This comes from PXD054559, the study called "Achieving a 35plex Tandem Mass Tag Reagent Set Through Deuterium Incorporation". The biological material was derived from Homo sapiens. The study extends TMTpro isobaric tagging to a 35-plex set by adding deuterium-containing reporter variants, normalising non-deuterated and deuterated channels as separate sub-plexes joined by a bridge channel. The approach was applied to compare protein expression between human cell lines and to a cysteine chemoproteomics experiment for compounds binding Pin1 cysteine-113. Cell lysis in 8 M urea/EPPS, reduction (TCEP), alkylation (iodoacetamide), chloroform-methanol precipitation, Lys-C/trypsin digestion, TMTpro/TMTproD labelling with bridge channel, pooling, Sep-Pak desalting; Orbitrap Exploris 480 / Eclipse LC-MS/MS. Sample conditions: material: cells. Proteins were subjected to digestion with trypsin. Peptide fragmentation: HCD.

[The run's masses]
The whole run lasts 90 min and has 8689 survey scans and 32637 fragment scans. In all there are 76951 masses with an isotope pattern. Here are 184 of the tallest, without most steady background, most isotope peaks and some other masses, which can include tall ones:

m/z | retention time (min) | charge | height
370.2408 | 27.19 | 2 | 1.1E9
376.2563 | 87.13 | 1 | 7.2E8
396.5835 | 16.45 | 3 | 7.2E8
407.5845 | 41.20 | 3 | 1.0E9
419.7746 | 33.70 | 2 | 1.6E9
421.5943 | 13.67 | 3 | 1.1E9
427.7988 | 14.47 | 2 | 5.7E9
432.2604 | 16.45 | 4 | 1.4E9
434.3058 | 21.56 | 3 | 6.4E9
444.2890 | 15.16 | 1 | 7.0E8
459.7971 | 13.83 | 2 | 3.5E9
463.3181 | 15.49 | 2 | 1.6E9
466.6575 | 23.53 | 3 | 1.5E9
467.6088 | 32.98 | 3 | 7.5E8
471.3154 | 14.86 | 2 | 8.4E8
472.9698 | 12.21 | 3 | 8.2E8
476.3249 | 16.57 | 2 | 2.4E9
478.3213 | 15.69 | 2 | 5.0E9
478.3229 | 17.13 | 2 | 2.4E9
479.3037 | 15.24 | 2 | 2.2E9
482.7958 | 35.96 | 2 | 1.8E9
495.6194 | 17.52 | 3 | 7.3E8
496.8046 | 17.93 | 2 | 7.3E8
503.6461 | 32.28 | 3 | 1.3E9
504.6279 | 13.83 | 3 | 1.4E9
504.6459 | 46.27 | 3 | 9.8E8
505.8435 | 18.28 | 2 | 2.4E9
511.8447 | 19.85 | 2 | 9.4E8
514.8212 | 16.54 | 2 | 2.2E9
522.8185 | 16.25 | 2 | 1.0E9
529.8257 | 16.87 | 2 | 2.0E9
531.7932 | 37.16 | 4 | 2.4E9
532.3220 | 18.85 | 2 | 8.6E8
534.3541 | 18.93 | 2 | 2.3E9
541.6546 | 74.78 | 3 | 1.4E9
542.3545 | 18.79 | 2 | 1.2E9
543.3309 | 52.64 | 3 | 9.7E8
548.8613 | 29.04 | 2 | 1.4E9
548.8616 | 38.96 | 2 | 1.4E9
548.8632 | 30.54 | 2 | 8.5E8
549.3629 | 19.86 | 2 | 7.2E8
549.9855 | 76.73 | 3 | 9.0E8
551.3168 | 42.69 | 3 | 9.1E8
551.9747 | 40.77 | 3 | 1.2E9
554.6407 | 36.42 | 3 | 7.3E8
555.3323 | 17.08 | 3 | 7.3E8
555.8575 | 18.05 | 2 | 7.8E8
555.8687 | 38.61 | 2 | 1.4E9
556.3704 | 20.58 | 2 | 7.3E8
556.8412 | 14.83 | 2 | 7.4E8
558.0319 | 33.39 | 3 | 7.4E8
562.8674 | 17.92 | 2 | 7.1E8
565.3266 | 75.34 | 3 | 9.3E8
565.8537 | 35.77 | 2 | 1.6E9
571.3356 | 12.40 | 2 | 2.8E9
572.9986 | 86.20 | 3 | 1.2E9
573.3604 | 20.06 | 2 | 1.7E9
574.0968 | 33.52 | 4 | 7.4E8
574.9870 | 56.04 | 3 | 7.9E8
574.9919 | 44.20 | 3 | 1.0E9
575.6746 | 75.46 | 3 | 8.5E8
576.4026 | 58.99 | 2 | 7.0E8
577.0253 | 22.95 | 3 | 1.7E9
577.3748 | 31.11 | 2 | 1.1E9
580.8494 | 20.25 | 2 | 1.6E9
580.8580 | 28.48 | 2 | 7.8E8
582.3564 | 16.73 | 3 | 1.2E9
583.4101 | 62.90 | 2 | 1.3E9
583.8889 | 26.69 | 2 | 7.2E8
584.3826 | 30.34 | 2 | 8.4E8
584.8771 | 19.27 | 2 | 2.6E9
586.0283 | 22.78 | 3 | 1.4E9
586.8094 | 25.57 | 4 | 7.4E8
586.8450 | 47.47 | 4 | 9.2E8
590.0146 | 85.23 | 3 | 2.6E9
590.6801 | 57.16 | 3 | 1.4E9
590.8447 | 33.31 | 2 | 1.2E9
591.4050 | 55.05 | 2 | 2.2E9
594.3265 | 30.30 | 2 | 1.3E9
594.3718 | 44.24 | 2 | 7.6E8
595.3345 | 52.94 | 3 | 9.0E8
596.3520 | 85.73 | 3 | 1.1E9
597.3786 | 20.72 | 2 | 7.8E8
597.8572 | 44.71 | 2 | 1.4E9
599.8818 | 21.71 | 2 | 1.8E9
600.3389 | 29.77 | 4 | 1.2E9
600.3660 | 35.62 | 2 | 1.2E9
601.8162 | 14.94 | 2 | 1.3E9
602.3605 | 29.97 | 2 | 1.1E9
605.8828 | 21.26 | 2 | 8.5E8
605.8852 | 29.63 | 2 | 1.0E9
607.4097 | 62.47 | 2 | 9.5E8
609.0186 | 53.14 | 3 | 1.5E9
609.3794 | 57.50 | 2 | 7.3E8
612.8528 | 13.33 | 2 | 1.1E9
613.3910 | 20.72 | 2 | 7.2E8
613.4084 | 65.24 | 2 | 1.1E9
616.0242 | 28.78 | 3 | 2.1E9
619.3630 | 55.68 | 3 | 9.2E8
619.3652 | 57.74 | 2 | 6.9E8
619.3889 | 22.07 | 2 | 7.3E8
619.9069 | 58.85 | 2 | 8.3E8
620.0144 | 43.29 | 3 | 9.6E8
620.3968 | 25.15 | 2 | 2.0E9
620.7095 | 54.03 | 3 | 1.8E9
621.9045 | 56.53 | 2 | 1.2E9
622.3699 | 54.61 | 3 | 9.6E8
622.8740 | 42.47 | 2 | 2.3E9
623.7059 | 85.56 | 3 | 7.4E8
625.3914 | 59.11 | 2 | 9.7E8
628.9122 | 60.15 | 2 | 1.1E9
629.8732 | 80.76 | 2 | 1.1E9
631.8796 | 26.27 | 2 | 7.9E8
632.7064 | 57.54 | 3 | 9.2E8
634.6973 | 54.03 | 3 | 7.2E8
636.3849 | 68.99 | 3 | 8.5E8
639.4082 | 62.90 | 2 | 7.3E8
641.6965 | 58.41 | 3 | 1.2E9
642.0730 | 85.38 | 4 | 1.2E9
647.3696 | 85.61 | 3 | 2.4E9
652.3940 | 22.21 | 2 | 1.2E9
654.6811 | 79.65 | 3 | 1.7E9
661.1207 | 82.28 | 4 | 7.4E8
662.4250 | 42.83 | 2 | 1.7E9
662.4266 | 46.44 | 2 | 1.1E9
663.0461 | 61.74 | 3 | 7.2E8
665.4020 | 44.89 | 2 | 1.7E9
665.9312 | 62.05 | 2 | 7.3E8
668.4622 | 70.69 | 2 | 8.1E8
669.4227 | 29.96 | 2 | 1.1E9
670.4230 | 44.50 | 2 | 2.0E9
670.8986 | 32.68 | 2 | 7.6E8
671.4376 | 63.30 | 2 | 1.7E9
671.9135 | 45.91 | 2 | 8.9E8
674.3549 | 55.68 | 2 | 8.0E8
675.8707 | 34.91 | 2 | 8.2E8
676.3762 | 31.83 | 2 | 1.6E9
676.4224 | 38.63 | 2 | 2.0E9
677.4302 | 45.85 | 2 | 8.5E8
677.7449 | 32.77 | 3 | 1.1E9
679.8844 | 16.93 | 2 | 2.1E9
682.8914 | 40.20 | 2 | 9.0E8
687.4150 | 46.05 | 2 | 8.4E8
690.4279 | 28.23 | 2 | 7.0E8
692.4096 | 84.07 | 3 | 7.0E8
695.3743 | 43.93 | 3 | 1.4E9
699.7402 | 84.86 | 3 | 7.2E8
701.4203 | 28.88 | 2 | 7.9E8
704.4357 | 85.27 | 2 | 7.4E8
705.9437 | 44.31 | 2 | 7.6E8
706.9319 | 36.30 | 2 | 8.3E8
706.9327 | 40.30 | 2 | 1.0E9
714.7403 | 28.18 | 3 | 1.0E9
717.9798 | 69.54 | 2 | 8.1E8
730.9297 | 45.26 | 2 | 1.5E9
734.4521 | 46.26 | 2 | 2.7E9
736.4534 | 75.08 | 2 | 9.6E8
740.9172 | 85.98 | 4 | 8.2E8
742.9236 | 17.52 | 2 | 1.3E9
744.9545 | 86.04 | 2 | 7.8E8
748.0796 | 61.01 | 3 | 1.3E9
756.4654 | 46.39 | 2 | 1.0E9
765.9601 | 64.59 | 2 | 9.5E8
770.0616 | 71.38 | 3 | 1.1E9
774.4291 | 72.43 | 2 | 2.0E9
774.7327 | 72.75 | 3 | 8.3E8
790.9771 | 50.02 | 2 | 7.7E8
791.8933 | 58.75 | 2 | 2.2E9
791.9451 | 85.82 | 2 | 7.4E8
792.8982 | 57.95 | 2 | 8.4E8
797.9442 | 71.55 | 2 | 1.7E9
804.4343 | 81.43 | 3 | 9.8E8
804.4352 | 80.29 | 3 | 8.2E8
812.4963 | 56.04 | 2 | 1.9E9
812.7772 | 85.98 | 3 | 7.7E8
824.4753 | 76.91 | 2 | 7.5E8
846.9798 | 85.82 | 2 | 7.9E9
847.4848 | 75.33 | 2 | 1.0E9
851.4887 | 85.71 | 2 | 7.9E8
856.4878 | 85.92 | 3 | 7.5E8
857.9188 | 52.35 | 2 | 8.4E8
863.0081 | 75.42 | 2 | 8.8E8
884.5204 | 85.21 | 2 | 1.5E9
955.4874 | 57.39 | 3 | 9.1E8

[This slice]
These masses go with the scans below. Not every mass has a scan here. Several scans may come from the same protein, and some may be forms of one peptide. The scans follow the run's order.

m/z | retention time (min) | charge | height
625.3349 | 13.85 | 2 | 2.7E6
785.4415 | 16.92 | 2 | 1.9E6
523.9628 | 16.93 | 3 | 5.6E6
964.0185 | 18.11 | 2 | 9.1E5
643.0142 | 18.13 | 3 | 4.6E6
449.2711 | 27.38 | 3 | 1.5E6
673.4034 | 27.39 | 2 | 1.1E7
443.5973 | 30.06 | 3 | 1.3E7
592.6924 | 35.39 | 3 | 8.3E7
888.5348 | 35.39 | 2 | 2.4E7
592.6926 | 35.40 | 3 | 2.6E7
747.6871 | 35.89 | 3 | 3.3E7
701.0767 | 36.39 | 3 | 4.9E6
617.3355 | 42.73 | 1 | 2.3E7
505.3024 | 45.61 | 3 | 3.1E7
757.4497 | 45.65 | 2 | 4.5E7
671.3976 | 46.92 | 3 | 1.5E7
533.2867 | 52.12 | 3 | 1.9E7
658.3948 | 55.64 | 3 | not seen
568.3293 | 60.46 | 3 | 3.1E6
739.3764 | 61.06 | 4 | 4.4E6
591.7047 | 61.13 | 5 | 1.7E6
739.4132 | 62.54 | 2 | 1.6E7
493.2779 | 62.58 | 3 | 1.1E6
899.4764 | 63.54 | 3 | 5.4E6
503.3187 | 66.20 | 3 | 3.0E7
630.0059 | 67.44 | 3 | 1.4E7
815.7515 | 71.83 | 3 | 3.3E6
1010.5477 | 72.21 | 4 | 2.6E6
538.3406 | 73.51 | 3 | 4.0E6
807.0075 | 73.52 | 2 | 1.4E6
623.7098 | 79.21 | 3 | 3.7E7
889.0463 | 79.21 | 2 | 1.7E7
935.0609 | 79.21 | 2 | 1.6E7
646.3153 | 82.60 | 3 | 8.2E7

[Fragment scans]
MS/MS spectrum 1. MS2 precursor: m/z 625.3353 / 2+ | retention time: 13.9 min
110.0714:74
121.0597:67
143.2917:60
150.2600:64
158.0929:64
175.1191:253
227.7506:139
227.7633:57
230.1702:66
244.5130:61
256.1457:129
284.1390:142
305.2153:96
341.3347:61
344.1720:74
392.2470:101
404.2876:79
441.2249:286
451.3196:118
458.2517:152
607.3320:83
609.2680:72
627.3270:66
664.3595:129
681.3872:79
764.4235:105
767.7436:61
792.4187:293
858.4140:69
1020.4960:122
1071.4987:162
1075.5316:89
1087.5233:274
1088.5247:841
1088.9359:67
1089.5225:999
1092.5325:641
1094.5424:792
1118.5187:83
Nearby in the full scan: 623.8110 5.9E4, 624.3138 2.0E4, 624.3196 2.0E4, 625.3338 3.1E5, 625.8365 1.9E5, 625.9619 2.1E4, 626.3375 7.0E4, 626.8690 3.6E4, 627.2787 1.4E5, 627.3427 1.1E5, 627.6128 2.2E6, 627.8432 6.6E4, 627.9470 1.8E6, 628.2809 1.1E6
Peak annotations:
ion	m/z
y1	175.1191
y3	458.2517
b1	392.2470
b3	607.3320
b4	664.3595
b5	792.4187
y1-NH3	158.0929
y2-NH3	344.1720
y3-NH3	441.2249
a5	764.4235
cleaved tag	305.2153
Ranked matches:
  [TMTpro]-SSQGQPWR	98%
Protein: Constitutive coactivator of peroxisome proliferator-activated receptor gamma (FAM120B, Q96EK7)

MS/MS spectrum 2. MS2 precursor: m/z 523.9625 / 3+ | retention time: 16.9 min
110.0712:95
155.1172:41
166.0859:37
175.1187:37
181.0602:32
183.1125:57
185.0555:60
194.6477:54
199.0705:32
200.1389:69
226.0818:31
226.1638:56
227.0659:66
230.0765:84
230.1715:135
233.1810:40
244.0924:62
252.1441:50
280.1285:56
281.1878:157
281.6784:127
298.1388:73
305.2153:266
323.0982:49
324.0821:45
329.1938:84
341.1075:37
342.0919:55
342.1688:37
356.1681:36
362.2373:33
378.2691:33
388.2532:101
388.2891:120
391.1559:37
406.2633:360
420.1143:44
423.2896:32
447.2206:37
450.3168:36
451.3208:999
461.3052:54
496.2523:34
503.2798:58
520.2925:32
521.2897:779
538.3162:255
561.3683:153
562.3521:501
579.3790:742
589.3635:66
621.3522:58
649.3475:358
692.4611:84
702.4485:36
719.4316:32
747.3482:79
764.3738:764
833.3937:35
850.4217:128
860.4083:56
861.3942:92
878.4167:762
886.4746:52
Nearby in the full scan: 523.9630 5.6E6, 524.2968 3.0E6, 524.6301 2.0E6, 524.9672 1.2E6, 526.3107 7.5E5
Peak annotations:
ion	m/z
y1	451.3208
y1²⁺	226.1638
y2	579.3790
y3	692.4611
b1	406.2633
b2	521.2897
b3	649.3475
b4	764.3738
b5	878.4167
y2-H2O	561.3683
y2-NH3	562.3521
y2-NH3²⁺	281.6784
b2-H2O	503.2798
b4-NH3	747.3482
b5-H2O	860.4083
b5-NH3	861.3942
a1	378.2691
a3	621.3522
a5	850.4217
int(DN)	230.0765
int(DQ)	244.0924
cleaved tag	305.2153
Ranked matches:
  [TMTpro]-TDQDNIQK[TMTpro]	99%
Protein: Rho GTPase-activating protein 5 (ARHGAP5, Q13017)

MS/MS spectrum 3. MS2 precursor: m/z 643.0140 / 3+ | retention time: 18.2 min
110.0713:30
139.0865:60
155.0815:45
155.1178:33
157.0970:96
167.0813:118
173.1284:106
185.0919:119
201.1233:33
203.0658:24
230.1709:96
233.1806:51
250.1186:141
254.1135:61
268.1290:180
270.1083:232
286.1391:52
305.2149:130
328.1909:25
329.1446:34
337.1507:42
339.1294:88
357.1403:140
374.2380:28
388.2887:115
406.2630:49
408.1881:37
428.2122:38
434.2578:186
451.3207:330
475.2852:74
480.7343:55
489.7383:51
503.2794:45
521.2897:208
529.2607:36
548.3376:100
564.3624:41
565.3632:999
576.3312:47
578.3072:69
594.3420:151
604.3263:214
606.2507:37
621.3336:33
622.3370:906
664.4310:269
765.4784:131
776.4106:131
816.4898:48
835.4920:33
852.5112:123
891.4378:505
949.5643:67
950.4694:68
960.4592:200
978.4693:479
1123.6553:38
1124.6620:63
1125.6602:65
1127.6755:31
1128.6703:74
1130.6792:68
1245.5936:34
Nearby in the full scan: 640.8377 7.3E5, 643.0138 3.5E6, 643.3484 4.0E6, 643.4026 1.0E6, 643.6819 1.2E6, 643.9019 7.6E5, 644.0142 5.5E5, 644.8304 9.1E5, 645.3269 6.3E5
Peak annotations:
ion	m/z
y1	451.3207
y2	565.3632
y3	664.4310
y4	765.4784
y5	852.5112
y6	949.5643
y6²⁺	475.2852
b1	434.2578
b2	521.2897
b3	622.3370
b5	776.4106
b6	891.4378
b7	978.4693
y2-NH3	548.3376
y4-H2O²⁺	374.2380
y5-NH3	835.4920
b2-H2O	503.2794
b3-H2O	604.3263
b7-H2O	960.4592
b10-H2O	1245.5936
a1	406.2630
a3	594.3420
a7	950.4694
int(PG)	155.0815
int(SP-CO)	157.0970
int(SP-H2O)	167.0813
int(TV-CO)	173.1284
int(SP)	185.0919
int(TV)	201.1233
int(DS)	203.0658
int(STP-H2O)	268.1290
int(PGD)	270.1083
int(STP)	286.1391
int(PGDS)	357.1403
cleaved tag	305.2149
Ranked matches:
  [TMTpro]-ESTPGDSPSTVNK[TMTpro]	99%
Protein: Ubiquitin-associated protein 2 (UBAP2, Q5T6F2)

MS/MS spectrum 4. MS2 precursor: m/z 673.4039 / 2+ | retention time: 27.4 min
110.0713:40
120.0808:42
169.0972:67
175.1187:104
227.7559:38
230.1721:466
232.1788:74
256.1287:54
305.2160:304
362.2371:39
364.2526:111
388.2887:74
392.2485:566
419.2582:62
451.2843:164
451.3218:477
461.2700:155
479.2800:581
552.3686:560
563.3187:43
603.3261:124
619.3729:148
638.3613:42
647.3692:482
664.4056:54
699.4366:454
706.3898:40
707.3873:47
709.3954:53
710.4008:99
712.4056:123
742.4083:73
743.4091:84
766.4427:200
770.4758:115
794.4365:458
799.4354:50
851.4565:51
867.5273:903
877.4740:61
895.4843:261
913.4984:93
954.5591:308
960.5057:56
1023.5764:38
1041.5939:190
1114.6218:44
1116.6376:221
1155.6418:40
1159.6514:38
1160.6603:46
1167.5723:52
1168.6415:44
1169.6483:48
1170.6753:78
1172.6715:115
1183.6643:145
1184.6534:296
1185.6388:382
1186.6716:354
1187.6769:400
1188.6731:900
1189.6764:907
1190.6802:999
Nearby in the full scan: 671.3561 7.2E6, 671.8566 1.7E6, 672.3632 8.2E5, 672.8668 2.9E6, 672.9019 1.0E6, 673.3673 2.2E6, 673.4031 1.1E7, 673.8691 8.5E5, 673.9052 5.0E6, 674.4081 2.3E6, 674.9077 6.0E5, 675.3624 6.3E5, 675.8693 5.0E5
Peak annotations:
ion	m/z
y1	451.3218
y2	552.3686
y3	699.4366
y4	770.4758
y5	867.5273
y6	954.5591
b1	392.2485
b2	479.2800
b4	647.3692
b5	794.4365
b6	895.4843
b2-H2O	461.2700
b6-H2O	877.4740
a1	364.2526
a2	451.2843
a4	619.3729
a5	766.4427
p-H2O²⁺	664.4056
int(PA)	169.0972
int(SPA)	256.1287
immonium F	120.0808
cleaved tag	305.2160
Ranked matches:
  [TMTpro]-SSPAFTK[TMTpro]	99%
Protein: Ubiquitin thioesterase OTU1 (YOD1, Q5VVQ6)

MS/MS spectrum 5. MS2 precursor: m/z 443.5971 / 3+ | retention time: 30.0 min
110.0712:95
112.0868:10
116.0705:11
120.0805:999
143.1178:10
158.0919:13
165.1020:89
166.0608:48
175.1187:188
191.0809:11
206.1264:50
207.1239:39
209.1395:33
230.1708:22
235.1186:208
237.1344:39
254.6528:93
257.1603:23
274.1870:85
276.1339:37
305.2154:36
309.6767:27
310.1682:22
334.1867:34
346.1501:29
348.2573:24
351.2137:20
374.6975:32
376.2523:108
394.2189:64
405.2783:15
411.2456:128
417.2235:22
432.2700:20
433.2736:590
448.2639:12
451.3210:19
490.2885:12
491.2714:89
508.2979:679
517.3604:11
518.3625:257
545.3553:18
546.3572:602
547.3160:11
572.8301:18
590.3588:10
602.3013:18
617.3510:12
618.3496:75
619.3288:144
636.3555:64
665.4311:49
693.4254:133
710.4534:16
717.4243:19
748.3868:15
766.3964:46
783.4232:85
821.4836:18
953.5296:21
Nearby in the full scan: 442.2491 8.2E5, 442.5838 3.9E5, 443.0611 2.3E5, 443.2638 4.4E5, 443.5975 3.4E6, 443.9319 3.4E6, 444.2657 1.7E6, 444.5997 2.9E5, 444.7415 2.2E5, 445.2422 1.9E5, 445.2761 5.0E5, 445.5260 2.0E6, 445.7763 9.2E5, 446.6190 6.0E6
Peak annotations:
ion	m/z
y1	175.1187
y2	274.1870
y3	411.2456
y3²⁺	206.1264
y4	508.2979
y4²⁺	254.6528
y5	636.3555
y6	783.4232
y8	953.5296
b1	376.2523
b2	433.2736
b3	546.3572
b4	693.4254
b5	821.4836
y1-NH3	158.0919
y2-NH3	257.1603
y3-NH3	394.2189
y4-H2O	490.2885
y4-NH3	491.2714
y5-NH3	619.3288
y5-NH3²⁺	310.1682
y6-NH3	766.3964
a1	348.2573
a2	405.2783
a3	518.3625
a4	665.4311
int(PH-CO)	207.1239
int(HV-CO)	209.1395
int(PH)	235.1186
int(HV)	237.1344
int(FQ)	276.1339
int(PHV)	334.1867
immonium H	110.0712
immonium R-NH3	112.0868
immonium F	120.0805
cleaved tag	305.2154
Ranked matches:
  [TMTpro]-AGIFQPHVR	99%
Protein: Nuclear pore complex protein Nup155 (NUP155, O75694)

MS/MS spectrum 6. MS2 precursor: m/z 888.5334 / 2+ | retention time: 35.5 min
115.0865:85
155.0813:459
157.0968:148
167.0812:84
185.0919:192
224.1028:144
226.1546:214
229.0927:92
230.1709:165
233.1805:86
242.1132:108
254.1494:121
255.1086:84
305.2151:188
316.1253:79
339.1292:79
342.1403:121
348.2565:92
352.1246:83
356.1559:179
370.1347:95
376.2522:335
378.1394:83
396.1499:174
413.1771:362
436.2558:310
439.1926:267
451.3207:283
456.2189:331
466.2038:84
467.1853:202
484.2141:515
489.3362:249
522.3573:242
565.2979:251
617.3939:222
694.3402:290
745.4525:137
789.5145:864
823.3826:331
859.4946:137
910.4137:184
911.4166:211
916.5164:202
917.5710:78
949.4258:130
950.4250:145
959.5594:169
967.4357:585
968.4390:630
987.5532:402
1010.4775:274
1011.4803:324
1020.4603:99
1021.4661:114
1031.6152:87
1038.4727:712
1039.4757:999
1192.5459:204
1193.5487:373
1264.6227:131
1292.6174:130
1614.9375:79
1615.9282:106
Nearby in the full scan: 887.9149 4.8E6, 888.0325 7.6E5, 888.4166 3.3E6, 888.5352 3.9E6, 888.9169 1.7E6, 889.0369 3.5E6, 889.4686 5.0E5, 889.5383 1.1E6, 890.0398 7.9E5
Peak annotations:
ion	m/z
y1	451.3207
y2	522.3573
y5	789.5145
y7	917.5710
y8	1031.6152
b1	376.2522
b2	489.3362
b3	617.3939
b4	745.4525
b5	859.4946
b6	916.5164
b7	987.5532
a1	348.2565
a7	959.5594
cleaved tag	305.2151
Ranked matches:
  [TMTpro]-ALQQNGAPGIAK[TMTpro]	99%
Protein: Very long chain fatty acid elongase 1 (ELOVL1, Q9BW60)

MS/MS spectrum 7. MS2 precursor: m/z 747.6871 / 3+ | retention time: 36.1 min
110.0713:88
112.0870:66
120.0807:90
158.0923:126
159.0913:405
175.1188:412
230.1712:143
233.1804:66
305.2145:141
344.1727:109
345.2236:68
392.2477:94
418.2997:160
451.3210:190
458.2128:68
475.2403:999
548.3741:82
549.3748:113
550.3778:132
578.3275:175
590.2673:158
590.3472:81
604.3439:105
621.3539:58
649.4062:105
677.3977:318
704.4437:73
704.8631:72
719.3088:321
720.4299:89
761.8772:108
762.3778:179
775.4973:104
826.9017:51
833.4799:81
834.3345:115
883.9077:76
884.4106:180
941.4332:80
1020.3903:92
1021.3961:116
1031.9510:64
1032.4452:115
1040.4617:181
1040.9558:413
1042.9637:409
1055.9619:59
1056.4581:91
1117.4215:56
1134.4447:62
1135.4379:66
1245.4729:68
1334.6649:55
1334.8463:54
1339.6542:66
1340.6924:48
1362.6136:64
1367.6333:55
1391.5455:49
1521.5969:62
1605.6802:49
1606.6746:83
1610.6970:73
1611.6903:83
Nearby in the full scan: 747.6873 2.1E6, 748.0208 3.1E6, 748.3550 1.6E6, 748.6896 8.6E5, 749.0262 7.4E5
Peak annotations:
ion	m/z
y1	175.1188
y4	475.2403
y5	590.2673
y6	719.3088
y7	834.3345
y10	1134.4447
y12	1391.5455
b1	418.2997
b10²⁺	761.8772
b12²⁺	883.9077
y1-NH3	158.0923
y2-NH3	344.1727
y4-NH3	458.2128
y10-NH3	1117.4215
y11-NH3	1245.4729
b3-NH3	704.4437
b4-NH3	833.4799
immonium R-NH3	112.0870
immonium F	120.0807
immonium W	159.0913
cleaved tag	305.2145
b10²⁺ iso1	762.3778
Ranked matches:
  [TMTpro]-IFREEQNGEDEDGGWR	99%
Protein: GRB10-interacting GYF protein 2 (GIGYF2, Q6Y7W6)

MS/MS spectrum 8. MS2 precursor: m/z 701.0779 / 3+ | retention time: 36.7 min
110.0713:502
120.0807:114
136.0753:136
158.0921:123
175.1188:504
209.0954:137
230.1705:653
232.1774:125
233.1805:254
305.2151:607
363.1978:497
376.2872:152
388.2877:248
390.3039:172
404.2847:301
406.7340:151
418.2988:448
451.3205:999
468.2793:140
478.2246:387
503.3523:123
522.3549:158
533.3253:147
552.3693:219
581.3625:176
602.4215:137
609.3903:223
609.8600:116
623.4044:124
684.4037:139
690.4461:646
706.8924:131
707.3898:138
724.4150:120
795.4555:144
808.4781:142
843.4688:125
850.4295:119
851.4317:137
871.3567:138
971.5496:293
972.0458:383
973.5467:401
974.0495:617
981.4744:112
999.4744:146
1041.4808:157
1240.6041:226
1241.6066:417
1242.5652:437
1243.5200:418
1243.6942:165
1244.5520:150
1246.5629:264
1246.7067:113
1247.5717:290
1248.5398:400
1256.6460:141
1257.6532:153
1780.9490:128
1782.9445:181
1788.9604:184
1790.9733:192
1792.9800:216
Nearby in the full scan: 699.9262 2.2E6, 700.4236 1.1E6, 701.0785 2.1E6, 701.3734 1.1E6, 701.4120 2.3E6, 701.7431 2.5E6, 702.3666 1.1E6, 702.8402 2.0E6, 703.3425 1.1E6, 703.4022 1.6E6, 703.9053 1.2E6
Peak annotations:
ion	m/z
y1	451.3205
y2	522.3549
y4	690.4461
b1	418.2988
b5	850.4295
a1	390.3039
cleaved tag	305.2151
Ranked matches:
  [TMTpro]-LMGEDEK[TMTpro]PAAK[TMTpro]	75%
  other	25%
Protein: Prefoldin subunit 2 (PFDN2, Q9UHV9), if the peptide is right

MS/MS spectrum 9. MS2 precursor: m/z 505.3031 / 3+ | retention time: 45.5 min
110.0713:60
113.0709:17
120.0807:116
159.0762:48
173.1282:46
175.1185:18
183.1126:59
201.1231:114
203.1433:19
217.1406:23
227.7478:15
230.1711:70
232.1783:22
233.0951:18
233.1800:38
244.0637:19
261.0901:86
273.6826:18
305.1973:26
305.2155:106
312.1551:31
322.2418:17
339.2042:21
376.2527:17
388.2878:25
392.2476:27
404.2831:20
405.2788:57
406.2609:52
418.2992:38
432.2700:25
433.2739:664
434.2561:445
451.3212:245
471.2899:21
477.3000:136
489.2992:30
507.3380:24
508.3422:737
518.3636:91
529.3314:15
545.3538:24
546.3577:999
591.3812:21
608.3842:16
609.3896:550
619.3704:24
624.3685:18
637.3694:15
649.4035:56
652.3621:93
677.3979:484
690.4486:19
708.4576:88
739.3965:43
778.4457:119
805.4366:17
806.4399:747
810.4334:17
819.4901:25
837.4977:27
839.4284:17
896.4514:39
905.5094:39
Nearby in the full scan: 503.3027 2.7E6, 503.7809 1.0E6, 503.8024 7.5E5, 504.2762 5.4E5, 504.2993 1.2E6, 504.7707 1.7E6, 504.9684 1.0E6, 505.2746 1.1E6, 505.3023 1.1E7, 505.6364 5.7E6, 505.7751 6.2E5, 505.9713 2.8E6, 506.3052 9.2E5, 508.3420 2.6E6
Peak annotations:
ion	m/z
y1	451.3212
y2	508.3422
y3	609.3896
y3²⁺	305.1973
y4	708.4576
y5	837.4977
b1	433.2739
b2	546.3577
b3	677.3979
b4	806.4399
b5	905.5094
y3-H2O	591.3812
y4-H2O	690.4486
y5-H2O	819.4901
b2-NH3	529.3314
a1	405.2788
a2	518.3636
a3	649.4035
a4	778.4457
int(TG)	159.0762
int(VT-CO)	173.1282
int(VT-H2O)	183.1126
int(VT)	201.1231
int(ME-CO)	233.0951
int(ME)	261.0901
cleaved tag	305.2155
Ranked matches:
  [TMTpro]-QLMEVTGK[TMTpro]	99%
Protein: Ubiquitin-associated protein 2 (UBAP2, Q5T6F2)

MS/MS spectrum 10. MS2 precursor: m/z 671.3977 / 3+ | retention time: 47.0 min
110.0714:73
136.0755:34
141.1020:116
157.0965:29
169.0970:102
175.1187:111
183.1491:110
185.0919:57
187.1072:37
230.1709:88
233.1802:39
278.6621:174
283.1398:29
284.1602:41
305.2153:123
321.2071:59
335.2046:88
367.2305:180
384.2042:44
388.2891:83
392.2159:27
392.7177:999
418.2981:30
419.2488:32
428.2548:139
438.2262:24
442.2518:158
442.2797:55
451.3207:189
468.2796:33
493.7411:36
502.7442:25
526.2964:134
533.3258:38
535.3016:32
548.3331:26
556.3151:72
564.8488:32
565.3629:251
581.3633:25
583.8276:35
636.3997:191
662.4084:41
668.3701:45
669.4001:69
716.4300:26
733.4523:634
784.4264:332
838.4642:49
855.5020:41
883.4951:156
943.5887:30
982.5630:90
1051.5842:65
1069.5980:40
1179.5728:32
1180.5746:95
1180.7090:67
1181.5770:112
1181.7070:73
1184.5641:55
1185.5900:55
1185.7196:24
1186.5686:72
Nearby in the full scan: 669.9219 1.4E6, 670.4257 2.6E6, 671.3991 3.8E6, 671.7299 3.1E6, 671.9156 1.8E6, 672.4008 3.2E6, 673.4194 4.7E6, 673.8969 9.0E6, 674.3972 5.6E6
Peak annotations:
ion	m/z
y1	451.3207
y2	565.3629
y3	636.3997
y4	733.4523
y4²⁺	367.2305
y6	943.5887
b2	556.3151
b2²⁺	278.6621
b3	669.4001
b3²⁺	335.2046
b4	784.4264
b4²⁺	392.7177
b5	883.4951
b5²⁺	442.2518
b6	982.5630
b7	1069.5980
b7²⁺	535.3016
b8²⁺	583.8276
y2-NH3	548.3331
y4-NH3	716.4300
b4-NH3²⁺	384.2042
b7-H2O	1051.5842
b7-H2O²⁺	526.2964
a5	855.5020
int(PA-CO)	141.1020
int(SP-CO)	157.0965
int(PA)	169.0970
int(SP)	185.0919
int(VS)	187.1072
int(PAN)	283.1398
int(VSP)	284.1602
immonium H	110.0714
cleaved tag	305.2153
Ranked matches:
  [TMTpro]-HNLDVVSPIPANK[TMTpro]	99%
Protein: Rho GTPase-activating protein 5 (ARHGAP5, Q13017)

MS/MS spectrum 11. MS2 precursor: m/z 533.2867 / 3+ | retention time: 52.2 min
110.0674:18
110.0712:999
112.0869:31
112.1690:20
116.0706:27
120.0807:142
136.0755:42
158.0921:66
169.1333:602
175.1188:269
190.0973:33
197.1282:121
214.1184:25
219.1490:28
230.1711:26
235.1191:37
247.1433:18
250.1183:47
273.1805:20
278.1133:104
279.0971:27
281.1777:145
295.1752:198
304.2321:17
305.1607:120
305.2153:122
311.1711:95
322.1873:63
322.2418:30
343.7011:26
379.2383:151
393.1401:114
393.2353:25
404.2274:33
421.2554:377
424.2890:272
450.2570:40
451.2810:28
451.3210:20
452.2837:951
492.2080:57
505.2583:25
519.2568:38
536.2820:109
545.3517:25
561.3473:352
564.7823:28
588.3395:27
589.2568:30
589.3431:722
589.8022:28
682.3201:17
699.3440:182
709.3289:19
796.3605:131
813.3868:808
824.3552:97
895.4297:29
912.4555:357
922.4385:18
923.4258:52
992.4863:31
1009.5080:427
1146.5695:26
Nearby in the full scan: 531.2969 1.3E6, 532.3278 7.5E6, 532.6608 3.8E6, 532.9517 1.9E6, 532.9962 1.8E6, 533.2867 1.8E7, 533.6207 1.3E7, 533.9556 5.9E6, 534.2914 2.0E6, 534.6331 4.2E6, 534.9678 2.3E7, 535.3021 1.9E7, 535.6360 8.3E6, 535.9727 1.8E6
Peak annotations:
ion	m/z
y1	175.1188
y2	322.1873
y3	421.2554
y4	536.2820
y5	699.3440
y6	813.3868
y7	912.4555
y8	1009.5080
y8²⁺	505.2583
y9	1146.5695
b1	452.2837
b2	589.3431
b2²⁺	295.1752
b3²⁺	343.7011
b4²⁺	393.2353
b5²⁺	450.2570
y1-NH3	158.0921
y2-NH3	305.1607
y3-NH3	404.2274
y4-NH3	519.2568
y5-NH3	682.3201
y6-NH3	796.3605
y7-NH3	895.4297
y8-NH3	992.4863
y9-H2O²⁺	564.7823
a1	424.2890
a2	561.3473
int(PV-CO)	169.1333
int(PV)	197.1282
int(VN)	214.1184
int(VF-CO)	219.1490
int(HP)	235.1191
int(VF)	247.1433
int(NY-CO)	250.1183
int(NY)	278.1133
int(YD)	279.0971
int(PVN)	311.1711
int(NYD)	393.1401
int(VNYD)	492.2080
int(PVNYD)	589.2568
immonium H	110.0712
immonium R-NH3	112.0869
immonium F	120.0807
immonium Y	136.0755
cleaved tag	305.2153
Ranked matches:
  [TMTpro]-FHPVNYDVFR	99%
Protein: Rho GTPase-activating protein 5 (ARHGAP5, Q13017)

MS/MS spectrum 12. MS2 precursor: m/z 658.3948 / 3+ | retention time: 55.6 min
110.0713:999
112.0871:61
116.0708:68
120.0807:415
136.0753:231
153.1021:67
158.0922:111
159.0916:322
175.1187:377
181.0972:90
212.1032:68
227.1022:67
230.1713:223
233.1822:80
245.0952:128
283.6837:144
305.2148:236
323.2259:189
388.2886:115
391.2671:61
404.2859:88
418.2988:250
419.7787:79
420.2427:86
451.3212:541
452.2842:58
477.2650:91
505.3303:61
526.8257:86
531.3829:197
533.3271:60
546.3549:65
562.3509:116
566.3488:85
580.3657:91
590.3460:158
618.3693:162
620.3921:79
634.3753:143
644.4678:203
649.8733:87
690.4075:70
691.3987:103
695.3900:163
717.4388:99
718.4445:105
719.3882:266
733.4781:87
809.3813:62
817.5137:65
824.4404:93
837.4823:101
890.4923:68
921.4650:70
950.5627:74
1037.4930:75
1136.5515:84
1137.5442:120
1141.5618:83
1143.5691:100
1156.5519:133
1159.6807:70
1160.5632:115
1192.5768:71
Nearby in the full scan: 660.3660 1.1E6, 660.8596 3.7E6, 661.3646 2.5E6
Peak annotations: nothing assigned
Ranked matches: unidentified

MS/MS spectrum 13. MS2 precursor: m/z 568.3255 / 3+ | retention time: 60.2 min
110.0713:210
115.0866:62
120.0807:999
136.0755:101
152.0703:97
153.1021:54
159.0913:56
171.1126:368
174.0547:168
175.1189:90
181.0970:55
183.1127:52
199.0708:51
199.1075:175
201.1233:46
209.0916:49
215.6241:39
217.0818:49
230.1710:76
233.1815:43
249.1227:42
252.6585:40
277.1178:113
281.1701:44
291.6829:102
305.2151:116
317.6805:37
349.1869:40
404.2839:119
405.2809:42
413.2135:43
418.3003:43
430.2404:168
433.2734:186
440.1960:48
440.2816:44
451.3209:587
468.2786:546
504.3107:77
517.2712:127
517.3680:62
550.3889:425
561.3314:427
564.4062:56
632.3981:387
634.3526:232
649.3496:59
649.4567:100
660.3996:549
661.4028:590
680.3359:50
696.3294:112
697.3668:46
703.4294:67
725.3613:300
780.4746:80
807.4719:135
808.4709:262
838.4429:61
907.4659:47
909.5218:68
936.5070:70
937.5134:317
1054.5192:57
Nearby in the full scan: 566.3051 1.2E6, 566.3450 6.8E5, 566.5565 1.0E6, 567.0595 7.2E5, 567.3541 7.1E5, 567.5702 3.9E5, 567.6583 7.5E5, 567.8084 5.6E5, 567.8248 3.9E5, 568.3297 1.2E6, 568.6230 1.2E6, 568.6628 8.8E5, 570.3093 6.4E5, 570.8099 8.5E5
Peak annotations:
ion	m/z
y1	451.3209
y2	550.3889
y3	649.4567
y5²⁺	433.2734
b1	468.2786
b3	725.3613
b4	838.4429
b6	1054.5192
b5-H2O	907.4659
a1	440.2816
a3	697.3668
immonium Y	136.0755
cleaved tag	305.2151
Ranked matches:
  [TMTpro]-YPC[Carbamidomethyl]LSEVVK[TMTpro]	90%
Protein: 5'-3' exoribonuclease 1 (XRN1, Q8IZH2)

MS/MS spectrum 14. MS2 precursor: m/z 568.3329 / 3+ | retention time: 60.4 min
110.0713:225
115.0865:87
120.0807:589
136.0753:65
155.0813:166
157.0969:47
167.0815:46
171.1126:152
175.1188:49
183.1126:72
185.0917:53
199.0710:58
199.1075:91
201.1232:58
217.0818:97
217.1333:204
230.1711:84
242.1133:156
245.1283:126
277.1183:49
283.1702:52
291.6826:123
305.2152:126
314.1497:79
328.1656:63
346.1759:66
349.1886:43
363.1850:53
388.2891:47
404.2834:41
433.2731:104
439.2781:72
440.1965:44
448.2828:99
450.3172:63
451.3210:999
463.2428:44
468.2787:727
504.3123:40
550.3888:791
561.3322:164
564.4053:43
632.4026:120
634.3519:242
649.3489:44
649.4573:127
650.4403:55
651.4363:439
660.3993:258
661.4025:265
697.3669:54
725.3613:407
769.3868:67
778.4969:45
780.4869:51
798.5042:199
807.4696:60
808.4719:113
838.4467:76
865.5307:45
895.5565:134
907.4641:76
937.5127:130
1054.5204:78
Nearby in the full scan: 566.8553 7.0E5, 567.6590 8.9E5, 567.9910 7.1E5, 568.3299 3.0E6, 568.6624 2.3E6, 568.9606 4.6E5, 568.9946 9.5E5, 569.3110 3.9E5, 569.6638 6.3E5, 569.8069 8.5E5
Same precursor as scan 13 and at about the same time. Recurring here: that scan's b1, b3, b4, b6, y1, y2, y3 and y5²⁺.
Peak annotations:
ion	m/z
y1	451.3210
y2	550.3888
y3	649.4573
y4	778.4969
y5	865.5307
y5²⁺	433.2731
b1	468.2787
b3	725.3613
b4	838.4467
b6	1054.5204
b5-H2O	907.4641
a3	697.3669
immonium Y	136.0753
cleaved tag	305.2152
Ranked matches:
  [TMTpro]-YPC[Carbamidomethyl]LSEVVK[TMTpro]	90%
Protein: 5'-3' exoribonuclease 1 (XRN1, Q8IZH2)

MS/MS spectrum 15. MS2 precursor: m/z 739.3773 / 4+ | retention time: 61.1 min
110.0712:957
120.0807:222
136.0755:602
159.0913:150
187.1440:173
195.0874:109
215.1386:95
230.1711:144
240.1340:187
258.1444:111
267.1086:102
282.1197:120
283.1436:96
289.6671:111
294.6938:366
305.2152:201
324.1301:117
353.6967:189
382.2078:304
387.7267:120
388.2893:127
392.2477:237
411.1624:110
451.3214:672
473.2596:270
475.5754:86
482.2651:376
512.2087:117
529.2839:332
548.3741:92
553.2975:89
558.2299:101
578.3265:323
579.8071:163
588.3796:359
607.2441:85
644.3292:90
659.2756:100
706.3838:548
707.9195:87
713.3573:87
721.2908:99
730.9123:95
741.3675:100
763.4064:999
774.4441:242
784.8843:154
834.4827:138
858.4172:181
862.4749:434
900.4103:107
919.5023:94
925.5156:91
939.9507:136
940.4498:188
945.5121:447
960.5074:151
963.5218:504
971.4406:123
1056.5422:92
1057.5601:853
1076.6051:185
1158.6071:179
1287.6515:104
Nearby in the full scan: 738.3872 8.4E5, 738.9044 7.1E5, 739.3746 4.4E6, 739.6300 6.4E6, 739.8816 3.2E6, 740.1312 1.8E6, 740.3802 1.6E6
Peak annotations:
ion	m/z
y1	451.3214
y2	588.3796
y2²⁺	294.6938
y4	774.4441
y4²⁺	387.7267
y6	960.5074
y7	1057.5601
y7²⁺	529.2839
y8	1158.6071
y8²⁺	579.8071
y9	1287.6515
y9²⁺	644.3292
y10³⁺	475.5754
y11²⁺	741.3675
y12²⁺	784.8843
y13²⁺	858.4172
y14²⁺	939.9507
b1	392.2477
b2	578.3265
b3	706.3838
b4	763.4064
b5	862.4749
b6	963.5218
b7	1076.6051
b6-H2O	945.5121
a5	834.4827
int(TI-CO)	187.1440
int(GH)	195.0874
int(TI)	215.1386
int(GVT-H2O)	240.1340
int(GVT)	258.1444
int(HE)	267.1086
int(SGH)	282.1197
int(GHE)	324.1301
int(SGHE)	411.1624
int(PGEGEH)	607.2441
immonium H	110.0712
immonium F	120.0807
immonium Y	136.0755
immonium W	159.0913
cleaved tag	305.2152
y14²⁺ iso1	940.4498
Ranked matches:
  [TMTpro]-SWQGVTIYFSGHETPGEGEHK[TMTpro]	99%
Protein: 5'-3' exoribonuclease 1 (XRN1, Q8IZH2)

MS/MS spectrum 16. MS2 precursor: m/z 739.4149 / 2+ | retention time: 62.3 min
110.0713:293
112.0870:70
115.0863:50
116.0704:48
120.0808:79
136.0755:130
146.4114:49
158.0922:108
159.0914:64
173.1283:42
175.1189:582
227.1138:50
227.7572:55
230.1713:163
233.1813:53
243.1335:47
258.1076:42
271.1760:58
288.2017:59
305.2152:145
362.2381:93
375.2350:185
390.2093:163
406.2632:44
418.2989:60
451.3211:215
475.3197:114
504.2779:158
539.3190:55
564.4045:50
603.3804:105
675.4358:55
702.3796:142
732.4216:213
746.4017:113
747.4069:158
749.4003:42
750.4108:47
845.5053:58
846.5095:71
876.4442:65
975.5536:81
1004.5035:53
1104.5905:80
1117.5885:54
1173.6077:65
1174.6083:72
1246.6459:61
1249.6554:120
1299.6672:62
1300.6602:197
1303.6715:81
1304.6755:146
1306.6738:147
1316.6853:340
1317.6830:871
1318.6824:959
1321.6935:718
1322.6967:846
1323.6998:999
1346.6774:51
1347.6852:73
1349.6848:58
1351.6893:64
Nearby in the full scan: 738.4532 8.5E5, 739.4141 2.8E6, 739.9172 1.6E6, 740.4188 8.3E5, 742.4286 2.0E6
Peak annotations:
ion	m/z
y1	175.1189
y2	288.2017
y3	375.2350
y4	504.2779
y6	746.4017
b1	362.2381
b2	475.3197
b3	603.3804
b4	732.4216
b5	845.5053
y1-NH3	158.0922
y2-NH3	271.1760
immonium R-NH3	112.0870
cleaved tag	305.2152
Ranked matches:
  [TMTpro]-GLQEIEESLR	99%
Protein: MIT domain-containing protein 1 (MITD1, Q8WV92)

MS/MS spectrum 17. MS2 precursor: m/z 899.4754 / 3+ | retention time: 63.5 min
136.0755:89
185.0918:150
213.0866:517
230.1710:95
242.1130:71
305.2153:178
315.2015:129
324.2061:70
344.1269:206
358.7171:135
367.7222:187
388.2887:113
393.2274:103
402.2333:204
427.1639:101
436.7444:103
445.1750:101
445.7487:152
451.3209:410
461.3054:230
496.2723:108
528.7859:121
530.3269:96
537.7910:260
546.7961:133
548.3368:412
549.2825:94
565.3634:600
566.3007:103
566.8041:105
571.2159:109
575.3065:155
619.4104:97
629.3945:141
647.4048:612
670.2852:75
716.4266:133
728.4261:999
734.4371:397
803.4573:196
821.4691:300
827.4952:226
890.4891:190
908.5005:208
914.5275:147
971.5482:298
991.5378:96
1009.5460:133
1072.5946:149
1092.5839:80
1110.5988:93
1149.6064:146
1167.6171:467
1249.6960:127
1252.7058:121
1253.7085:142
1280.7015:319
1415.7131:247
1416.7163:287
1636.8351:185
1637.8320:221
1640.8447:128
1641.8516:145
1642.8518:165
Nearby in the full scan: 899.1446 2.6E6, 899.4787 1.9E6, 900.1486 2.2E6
Peak annotations:
ion	m/z
y1	451.3209
y2	565.3634
y3	728.4261
y4	827.4952
y5	914.5275
y6	971.5482
y7	1072.5946
y10	1415.7131
b2	461.3054
b3	548.3368
b4	647.4048
b5	734.4371
b6	821.4691
b7	908.5005
b8	1009.5460
b9	1110.5988
b10	1167.6171
b11	1280.7015
b3-H2O	530.3269
b4-H2O	629.3945
b5-H2O	716.4266
b6-H2O	803.4573
b7-H2O	890.4891
b8-H2O	991.5378
b9-H2O	1092.5839
b10-H2O	1149.6064
a4	619.4104
a11	1252.7058
int(PD-CO)	185.0918
int(PD)	213.0866
int(PDM)	344.1269
int(PDMT)	445.1750
immonium Y	136.0755
cleaved tag	305.2153
a11 iso1	1253.7085
y10 iso1	1416.7163
Ranked matches:
  [TMTpro]-GVSVSSSTTGLPDMTGSVYNK[TMTpro] as its M+1 isotope	99%
Protein: Ubiquitin-associated protein 2 (UBAP2, Q5T6F2)

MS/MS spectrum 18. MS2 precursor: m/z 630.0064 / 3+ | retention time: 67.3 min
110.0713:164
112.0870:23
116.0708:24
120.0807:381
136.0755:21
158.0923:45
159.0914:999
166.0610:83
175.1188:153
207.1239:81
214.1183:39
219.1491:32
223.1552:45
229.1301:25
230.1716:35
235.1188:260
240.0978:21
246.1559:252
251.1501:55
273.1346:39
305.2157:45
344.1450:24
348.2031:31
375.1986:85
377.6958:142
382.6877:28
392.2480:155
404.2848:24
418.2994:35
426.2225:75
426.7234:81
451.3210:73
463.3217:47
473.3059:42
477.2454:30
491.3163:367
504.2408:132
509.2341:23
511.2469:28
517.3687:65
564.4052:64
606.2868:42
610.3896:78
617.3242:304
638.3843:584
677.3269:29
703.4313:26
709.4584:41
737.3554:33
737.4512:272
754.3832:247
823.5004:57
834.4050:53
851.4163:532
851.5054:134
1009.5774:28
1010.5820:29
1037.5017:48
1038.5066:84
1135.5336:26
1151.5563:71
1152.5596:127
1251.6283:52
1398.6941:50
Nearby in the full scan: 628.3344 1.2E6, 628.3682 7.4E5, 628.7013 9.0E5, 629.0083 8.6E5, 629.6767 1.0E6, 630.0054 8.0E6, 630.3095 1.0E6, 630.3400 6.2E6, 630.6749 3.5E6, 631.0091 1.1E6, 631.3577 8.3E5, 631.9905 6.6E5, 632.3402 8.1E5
Peak annotations:
ion	m/z
y1	175.1188
y2	246.1559
y3	375.1986
y4	504.2408
y5	617.3242
y6	754.3832
y6²⁺	377.6958
y7²⁺	426.2225
y9	1151.5563
b1	392.2480
b2	491.3163
b3	638.3843
b4	737.4512
y1-NH3	158.0923
y2-NH3	229.1301
y6-NH3	737.3554
y7-NH3	834.4050
b2-H2O	473.3059
a2	463.3217
a3	610.3896
a4	709.4584
int(PH-CO)	207.1239
int(VN)	214.1183
int(HL-CO)	223.1552
int(PH)	235.1188
int(HL)	251.1501
int(PHL)	348.2031
int(PHLE)	477.2454
int(HLEE)	509.2341
int(PHLEE)	606.2868
int(PHLEEA)	677.3269
immonium H	110.0713
immonium R-NH3	112.0870
immonium F	120.0807
immonium W	159.0914
cleaved tag	305.2157
y7²⁺ iso1	426.7234
Ranked matches:
  [TMTpro]-SVFVNWPHLEEAR	99%
Protein: 5'-3' exoribonuclease 1 (XRN1, Q8IZH2)

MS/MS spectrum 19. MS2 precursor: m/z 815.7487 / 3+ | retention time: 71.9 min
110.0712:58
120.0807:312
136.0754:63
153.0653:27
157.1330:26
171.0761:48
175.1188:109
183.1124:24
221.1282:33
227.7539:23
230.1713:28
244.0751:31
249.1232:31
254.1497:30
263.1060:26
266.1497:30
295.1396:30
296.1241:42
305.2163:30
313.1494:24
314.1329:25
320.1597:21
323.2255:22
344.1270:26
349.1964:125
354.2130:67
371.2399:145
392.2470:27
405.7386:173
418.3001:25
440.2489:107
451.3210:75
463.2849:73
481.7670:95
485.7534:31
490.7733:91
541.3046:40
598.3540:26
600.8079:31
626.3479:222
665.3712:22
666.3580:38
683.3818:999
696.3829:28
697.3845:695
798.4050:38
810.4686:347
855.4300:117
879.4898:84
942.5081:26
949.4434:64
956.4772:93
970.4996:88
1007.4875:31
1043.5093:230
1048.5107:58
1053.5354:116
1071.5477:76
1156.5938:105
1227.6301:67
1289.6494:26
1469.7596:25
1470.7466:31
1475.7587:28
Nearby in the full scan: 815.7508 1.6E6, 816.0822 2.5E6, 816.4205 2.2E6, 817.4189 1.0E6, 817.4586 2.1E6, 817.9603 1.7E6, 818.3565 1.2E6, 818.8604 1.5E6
Peak annotations:
ion	m/z
y1	175.1188
y3	371.2399
y6	683.3818
y7	798.4050
y8	855.4300
y9	956.4772
y10	1043.5093
y11	1156.5938
y12	1227.6301
y14	1475.7587
b1	392.2470
b2	463.2849
b3	626.3479
b4	697.3845
b5	810.4686
b6	970.4996
b7	1071.5477
b9	1289.6494
y3-NH3	354.2130
y6-H2O	665.3712
y6-NH3	666.3580
b7-H2O	1053.5354
a3	598.3540
a6	942.5081
int(TF-CO)	221.1282
int(TF)	249.1232
int(PSQ-H2O)	295.1396
int(PSQ)	313.1494
int(TFA)	320.1597
immonium F	120.0807
immonium Y	136.0754
cleaved tag	305.2163
Ranked matches:
  [TMTpro]-SAYALC[Carbamidomethyl]TFALSTGDPSQPVR	99%
Protein: Inosine triphosphate pyrophosphatase (ITPA, Q9BY32)

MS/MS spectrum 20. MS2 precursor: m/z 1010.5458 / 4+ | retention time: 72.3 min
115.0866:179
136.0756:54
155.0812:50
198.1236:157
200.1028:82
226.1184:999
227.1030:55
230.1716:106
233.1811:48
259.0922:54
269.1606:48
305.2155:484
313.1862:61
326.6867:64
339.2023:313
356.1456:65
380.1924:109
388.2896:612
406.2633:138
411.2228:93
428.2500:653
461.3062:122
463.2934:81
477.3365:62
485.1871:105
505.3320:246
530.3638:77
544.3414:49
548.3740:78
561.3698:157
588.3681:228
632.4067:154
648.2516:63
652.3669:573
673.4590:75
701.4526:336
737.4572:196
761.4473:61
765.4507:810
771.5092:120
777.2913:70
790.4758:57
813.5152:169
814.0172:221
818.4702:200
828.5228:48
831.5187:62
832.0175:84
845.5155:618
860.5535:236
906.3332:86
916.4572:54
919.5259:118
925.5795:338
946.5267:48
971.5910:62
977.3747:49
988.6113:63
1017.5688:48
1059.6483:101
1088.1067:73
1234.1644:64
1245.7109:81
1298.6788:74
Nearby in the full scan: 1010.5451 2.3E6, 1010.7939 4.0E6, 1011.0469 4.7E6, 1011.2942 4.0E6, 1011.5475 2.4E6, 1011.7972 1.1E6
Peak annotations:
ion	m/z
y4	428.2500
y5	860.5535
y6	988.6113
y7	1059.6483
y9	1245.7109
b1	406.2633
b2	505.3320
b3	652.3669
b4	765.4507
b6	919.5259
b10²⁺	845.5155
y3-H2O	313.1862
y4-NH3	411.2228
y6-NH3	971.5910
b3-CH4SO	588.3681
b4-CH4SO	701.4526
a2	477.3365
a4	737.4572
int(PQL)	339.2023
int(PEE)	356.1456
int(PGPQ)	380.1924
int(PEEE)	485.1871
int(AQK[TMTpro])	632.4067
int(PEEEY)	648.2516
int(EAQK[TMTpro])	761.4473
int(PQLK[TMTpro])	771.5092
int(PEEEYE)	777.2913
int(PGPQLK[TMTpro])	925.5795
immonium Y	136.0756
cleaved tag	305.2155
Ranked matches:
  [TMTpro]-TVM[Oxidation]IPGPQLK[TMTpro]PEEEYEEAQGEAQK[TMTpro]PQLA	90%
Protein: Large ribosomal subunit protein mL45 (MRPL45, Q9BRJ2)

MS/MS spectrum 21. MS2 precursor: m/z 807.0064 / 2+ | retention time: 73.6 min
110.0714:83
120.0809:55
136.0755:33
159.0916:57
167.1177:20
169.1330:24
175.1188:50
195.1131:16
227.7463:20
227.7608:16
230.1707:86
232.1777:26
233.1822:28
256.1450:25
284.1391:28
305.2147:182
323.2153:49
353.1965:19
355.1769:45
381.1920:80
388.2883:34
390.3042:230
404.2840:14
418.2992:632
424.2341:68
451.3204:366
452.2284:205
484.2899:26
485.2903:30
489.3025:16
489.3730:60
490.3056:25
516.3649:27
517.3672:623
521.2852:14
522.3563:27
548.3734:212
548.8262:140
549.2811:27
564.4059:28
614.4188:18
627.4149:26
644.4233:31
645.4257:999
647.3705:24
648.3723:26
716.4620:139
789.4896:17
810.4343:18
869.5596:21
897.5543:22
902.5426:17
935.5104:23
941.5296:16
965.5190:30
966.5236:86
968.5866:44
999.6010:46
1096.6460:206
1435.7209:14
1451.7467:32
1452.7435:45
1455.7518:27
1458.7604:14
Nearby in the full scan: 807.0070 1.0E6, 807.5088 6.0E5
Peak annotations:
ion	m/z
y1	451.3204
y2	548.3734
y3	645.4257
y4	716.4620
y5	902.5426
y6	999.6010
y7	1096.6460
y7²⁺	548.8262
b1	418.2992
b2	517.3672
b3	614.4188
b5	897.5543
b6	968.5866
y3-H2O	627.4149
a1	390.3042
a2	489.3730
a5	869.5596
int(PP-CO)	167.1177
int(PP)	195.1131
int(PW-CO)	256.1450
int(PW)	284.1391
int(PWA)	355.1769
int(PPW)	381.1920
int(PPWA)	452.2284
int(PPWAP)	549.2811
immonium W	159.0916
cleaved tag	305.2147
Ranked matches:
  [TMTpro]-IVPPWAPPK[TMTpro]	99%
Protein: Large ribosomal subunit protein mL45 (MRPL45, Q9BRJ2)

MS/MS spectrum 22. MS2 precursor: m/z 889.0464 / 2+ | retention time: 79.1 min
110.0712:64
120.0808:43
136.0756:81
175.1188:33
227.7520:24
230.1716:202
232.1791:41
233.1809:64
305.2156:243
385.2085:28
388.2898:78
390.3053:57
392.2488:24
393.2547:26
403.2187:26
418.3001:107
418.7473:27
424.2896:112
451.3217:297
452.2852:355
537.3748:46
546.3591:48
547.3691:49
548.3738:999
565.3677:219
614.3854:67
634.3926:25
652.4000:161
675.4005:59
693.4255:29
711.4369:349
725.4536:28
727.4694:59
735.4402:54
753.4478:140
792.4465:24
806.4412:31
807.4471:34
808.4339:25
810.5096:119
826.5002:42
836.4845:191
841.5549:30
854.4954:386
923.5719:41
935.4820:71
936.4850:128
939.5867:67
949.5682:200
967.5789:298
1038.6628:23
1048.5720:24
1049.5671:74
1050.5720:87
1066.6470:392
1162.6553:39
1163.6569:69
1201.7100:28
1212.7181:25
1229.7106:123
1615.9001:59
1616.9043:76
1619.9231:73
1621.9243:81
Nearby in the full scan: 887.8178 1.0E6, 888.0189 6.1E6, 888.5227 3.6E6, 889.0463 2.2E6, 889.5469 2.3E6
Peak annotations:
ion	m/z
y1	451.3217
y2	548.3738
y3	711.4369
y4	810.5096
y8	1212.7181
b1	452.2852
b2	565.3677
b3	652.4000
b4	753.4478
b5	854.4954
b6	967.5789
b7	1066.6470
b8	1229.7106
y3-H2O	693.4255
b3-H2O	634.3926
b4-H2O	735.4402
b5-H2O	836.4845
b6-H2O	949.5682
a1	424.2896
a2	537.3748
a4	725.4536
a5	826.5002
a6	939.5867
a8	1201.7100
int(LSTT)	403.2187
immonium F	120.0808
immonium Y	136.0756
cleaved tag	305.2156
Ranked matches:
  [TMTpro]-FLSTTIVYPK[TMTpro]	99%
Protein: Refilin-B (RFLNB, Q8N5W9)

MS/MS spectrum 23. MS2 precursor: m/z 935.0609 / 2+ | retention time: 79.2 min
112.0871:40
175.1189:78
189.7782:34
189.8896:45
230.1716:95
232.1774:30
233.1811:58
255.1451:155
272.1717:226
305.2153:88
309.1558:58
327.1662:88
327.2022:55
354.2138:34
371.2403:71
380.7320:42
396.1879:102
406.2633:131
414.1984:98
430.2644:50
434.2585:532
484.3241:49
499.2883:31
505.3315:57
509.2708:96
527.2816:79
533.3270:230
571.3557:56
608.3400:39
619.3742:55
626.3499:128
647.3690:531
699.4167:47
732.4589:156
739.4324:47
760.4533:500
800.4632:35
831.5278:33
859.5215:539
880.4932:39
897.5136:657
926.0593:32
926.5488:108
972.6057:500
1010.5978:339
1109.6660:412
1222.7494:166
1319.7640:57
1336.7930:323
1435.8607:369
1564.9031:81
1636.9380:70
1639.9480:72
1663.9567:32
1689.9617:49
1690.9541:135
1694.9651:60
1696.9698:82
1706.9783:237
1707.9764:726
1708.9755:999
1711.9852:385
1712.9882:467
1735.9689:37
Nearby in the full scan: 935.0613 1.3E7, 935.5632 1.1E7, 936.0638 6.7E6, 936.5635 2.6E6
Peak annotations:
ion	m/z
y1	175.1189
y2	272.1717
y3	371.2403
y4	484.3241
y5	571.3557
y6	699.4167
y7	800.4632
y8	897.5136
y9	1010.5978
y10	1109.6660
y11	1222.7494
y12	1336.7930
y13	1435.8607
b1	434.2585
b2	533.3270
b3	647.3690
b4	760.4533
b5	859.5215
b6	972.6057
y2-NH3	255.1451
y3-NH3	354.2138
y8-NH3	880.4932
y12-NH3	1319.7640
a1	406.2633
a2	505.3315
a3	619.3742
a4	732.4589
a5	831.5278
p-H2O²⁺	926.0593
p-NH3²⁺	926.5488
int(PTQ-H2O)	309.1558
int(PTQ)	327.1662
int(VNI)	327.2022
int(PTQS)	414.1984
int(PTQSI)	527.2816
int(PTQSIV)	626.3499
immonium R-NH3	112.0871
cleaved tag	305.2153
Ranked matches:
  [TMTpro]-EVNIVLPTQSIVPR	99%
Protein: Nitric oxide-associated protein 1 (NOA1, Q8NC60)

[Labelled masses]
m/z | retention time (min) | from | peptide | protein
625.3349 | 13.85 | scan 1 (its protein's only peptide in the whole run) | [TMTpro]-SSQGQPWR | FAM120B (rests on one peptide)
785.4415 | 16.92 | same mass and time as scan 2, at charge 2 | [TMTpro]-TDQDNIQK[TMTpro] | ARHGAP5
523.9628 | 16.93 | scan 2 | [TMTpro]-TDQDNIQK[TMTpro] | ARHGAP5
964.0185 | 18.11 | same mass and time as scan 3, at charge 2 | [TMTpro]-ESTPGDSPSTVNK[TMTpro] | UBAP2
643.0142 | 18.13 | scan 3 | [TMTpro]-ESTPGDSPSTVNK[TMTpro] | UBAP2
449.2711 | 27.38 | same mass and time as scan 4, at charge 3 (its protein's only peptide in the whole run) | [TMTpro]-SSPAFTK[TMTpro] | YOD1 (rests on one peptide)
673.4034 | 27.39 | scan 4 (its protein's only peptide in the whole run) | [TMTpro]-SSPAFTK[TMTpro] | YOD1 (rests on one peptide)
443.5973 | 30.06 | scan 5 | [TMTpro]-AGIFQPHVR | NUP155
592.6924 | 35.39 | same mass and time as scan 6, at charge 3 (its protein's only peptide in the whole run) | [TMTpro]-ALQQNGAPGIAK[TMTpro] | ELOVL1 (rests on one peptide)
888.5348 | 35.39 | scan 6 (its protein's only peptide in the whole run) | [TMTpro]-ALQQNGAPGIAK[TMTpro] | ELOVL1 (rests on one peptide)
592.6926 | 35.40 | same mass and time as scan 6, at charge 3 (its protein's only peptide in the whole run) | [TMTpro]-ALQQNGAPGIAK[TMTpro] | ELOVL1 (rests on one peptide)
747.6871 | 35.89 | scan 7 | [TMTpro]-IFREEQNGEDEDGGWR | GIGYF2
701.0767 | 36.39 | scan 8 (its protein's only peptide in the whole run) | [TMTpro]-LMGEDEK[TMTpro]PAAK[TMTpro] (uncertain) | PFDN2, if the peptide is right (rests on one peptide)
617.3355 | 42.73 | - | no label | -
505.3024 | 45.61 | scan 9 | [TMTpro]-QLMEVTGK[TMTpro] | UBAP2
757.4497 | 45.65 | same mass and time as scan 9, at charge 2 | [TMTpro]-QLMEVTGK[TMTpro] | UBAP2
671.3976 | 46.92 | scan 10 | [TMTpro]-HNLDVVSPIPANK[TMTpro] | ARHGAP5
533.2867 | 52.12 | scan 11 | [TMTpro]-FHPVNYDVFR | ARHGAP5
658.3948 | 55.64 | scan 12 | no label | -
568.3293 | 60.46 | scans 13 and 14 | [TMTpro]-YPC[Carbamidomethyl]LSEVVK[TMTpro] | XRN1
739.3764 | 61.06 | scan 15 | [TMTpro]-SWQGVTIYFSGHETPGEGEHK[TMTpro] | XRN1
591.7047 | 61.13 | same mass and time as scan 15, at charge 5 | [TMTpro]-SWQGVTIYFSGHETPGEGEHK[TMTpro] | XRN1
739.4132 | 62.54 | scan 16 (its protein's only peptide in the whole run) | [TMTpro]-GLQEIEESLR | MITD1 (rests on one peptide)
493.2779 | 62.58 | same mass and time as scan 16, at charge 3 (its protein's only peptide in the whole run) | [TMTpro]-GLQEIEESLR | MITD1 (rests on one peptide)
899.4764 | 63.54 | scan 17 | [TMTpro]-GVSVSSSTTGLPDMTGSVYNK[TMTpro] as its M+1 isotope | UBAP2
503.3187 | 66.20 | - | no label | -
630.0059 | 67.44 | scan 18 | [TMTpro]-SVFVNWPHLEEAR | XRN1
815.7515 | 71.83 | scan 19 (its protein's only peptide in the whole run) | [TMTpro]-SAYALC[Carbamidomethyl]TFALSTGDPSQPVR | ITPA (rests on one peptide)
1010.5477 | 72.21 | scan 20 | [TMTpro]-TVM[Oxidation]IPGPQLK[TMTpro]PEEEYEEAQGEAQK[TMTpro]PQLA | MRPL45
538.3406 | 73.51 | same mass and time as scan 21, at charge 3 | [TMTpro]-IVPPWAPPK[TMTpro] | MRPL45
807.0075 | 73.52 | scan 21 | [TMTpro]-IVPPWAPPK[TMTpro] | MRPL45
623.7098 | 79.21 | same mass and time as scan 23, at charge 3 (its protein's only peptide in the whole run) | [TMTpro]-EVNIVLPTQSIVPR | NOA1 (rests on one peptide)
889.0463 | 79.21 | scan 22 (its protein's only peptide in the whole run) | [TMTpro]-FLSTTIVYPK[TMTpro] | RFLNB (rests on one peptide)
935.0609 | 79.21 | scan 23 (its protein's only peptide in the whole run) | [TMTpro]-EVNIVLPTQSIVPR | NOA1 (rests on one peptide)
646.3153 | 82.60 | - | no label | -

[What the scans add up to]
- Scans 2, 10 and 11: 3 peptides of Rho GTPase-activating protein 5 (ARHGAP5, Q13017). These scans cover residues 759-771, 1303-1310 and 1377-1386 of its 1502 residues.
- Scans 3, 9 and 17: 3 peptides of Ubiquitin-associated protein 2 (UBAP2, Q5T6F2). These scans cover residues 59-66, 467-479 and 1002-1022 of its 1119 residues.
- Scans 13, 14, 15 and 18: 3 peptides of 5'-3' exoribonuclease 1 (XRN1, Q8IZH2). These scans cover residues 14-22, 160-180 and 714-726 of its 1706 residues.
- Scans 20 and 21: 2 peptides of Large ribosomal subunit protein mL45 (MRPL45, Q9BRJ2). These scans cover residues 265-273 and 279-306 of its 306 residues.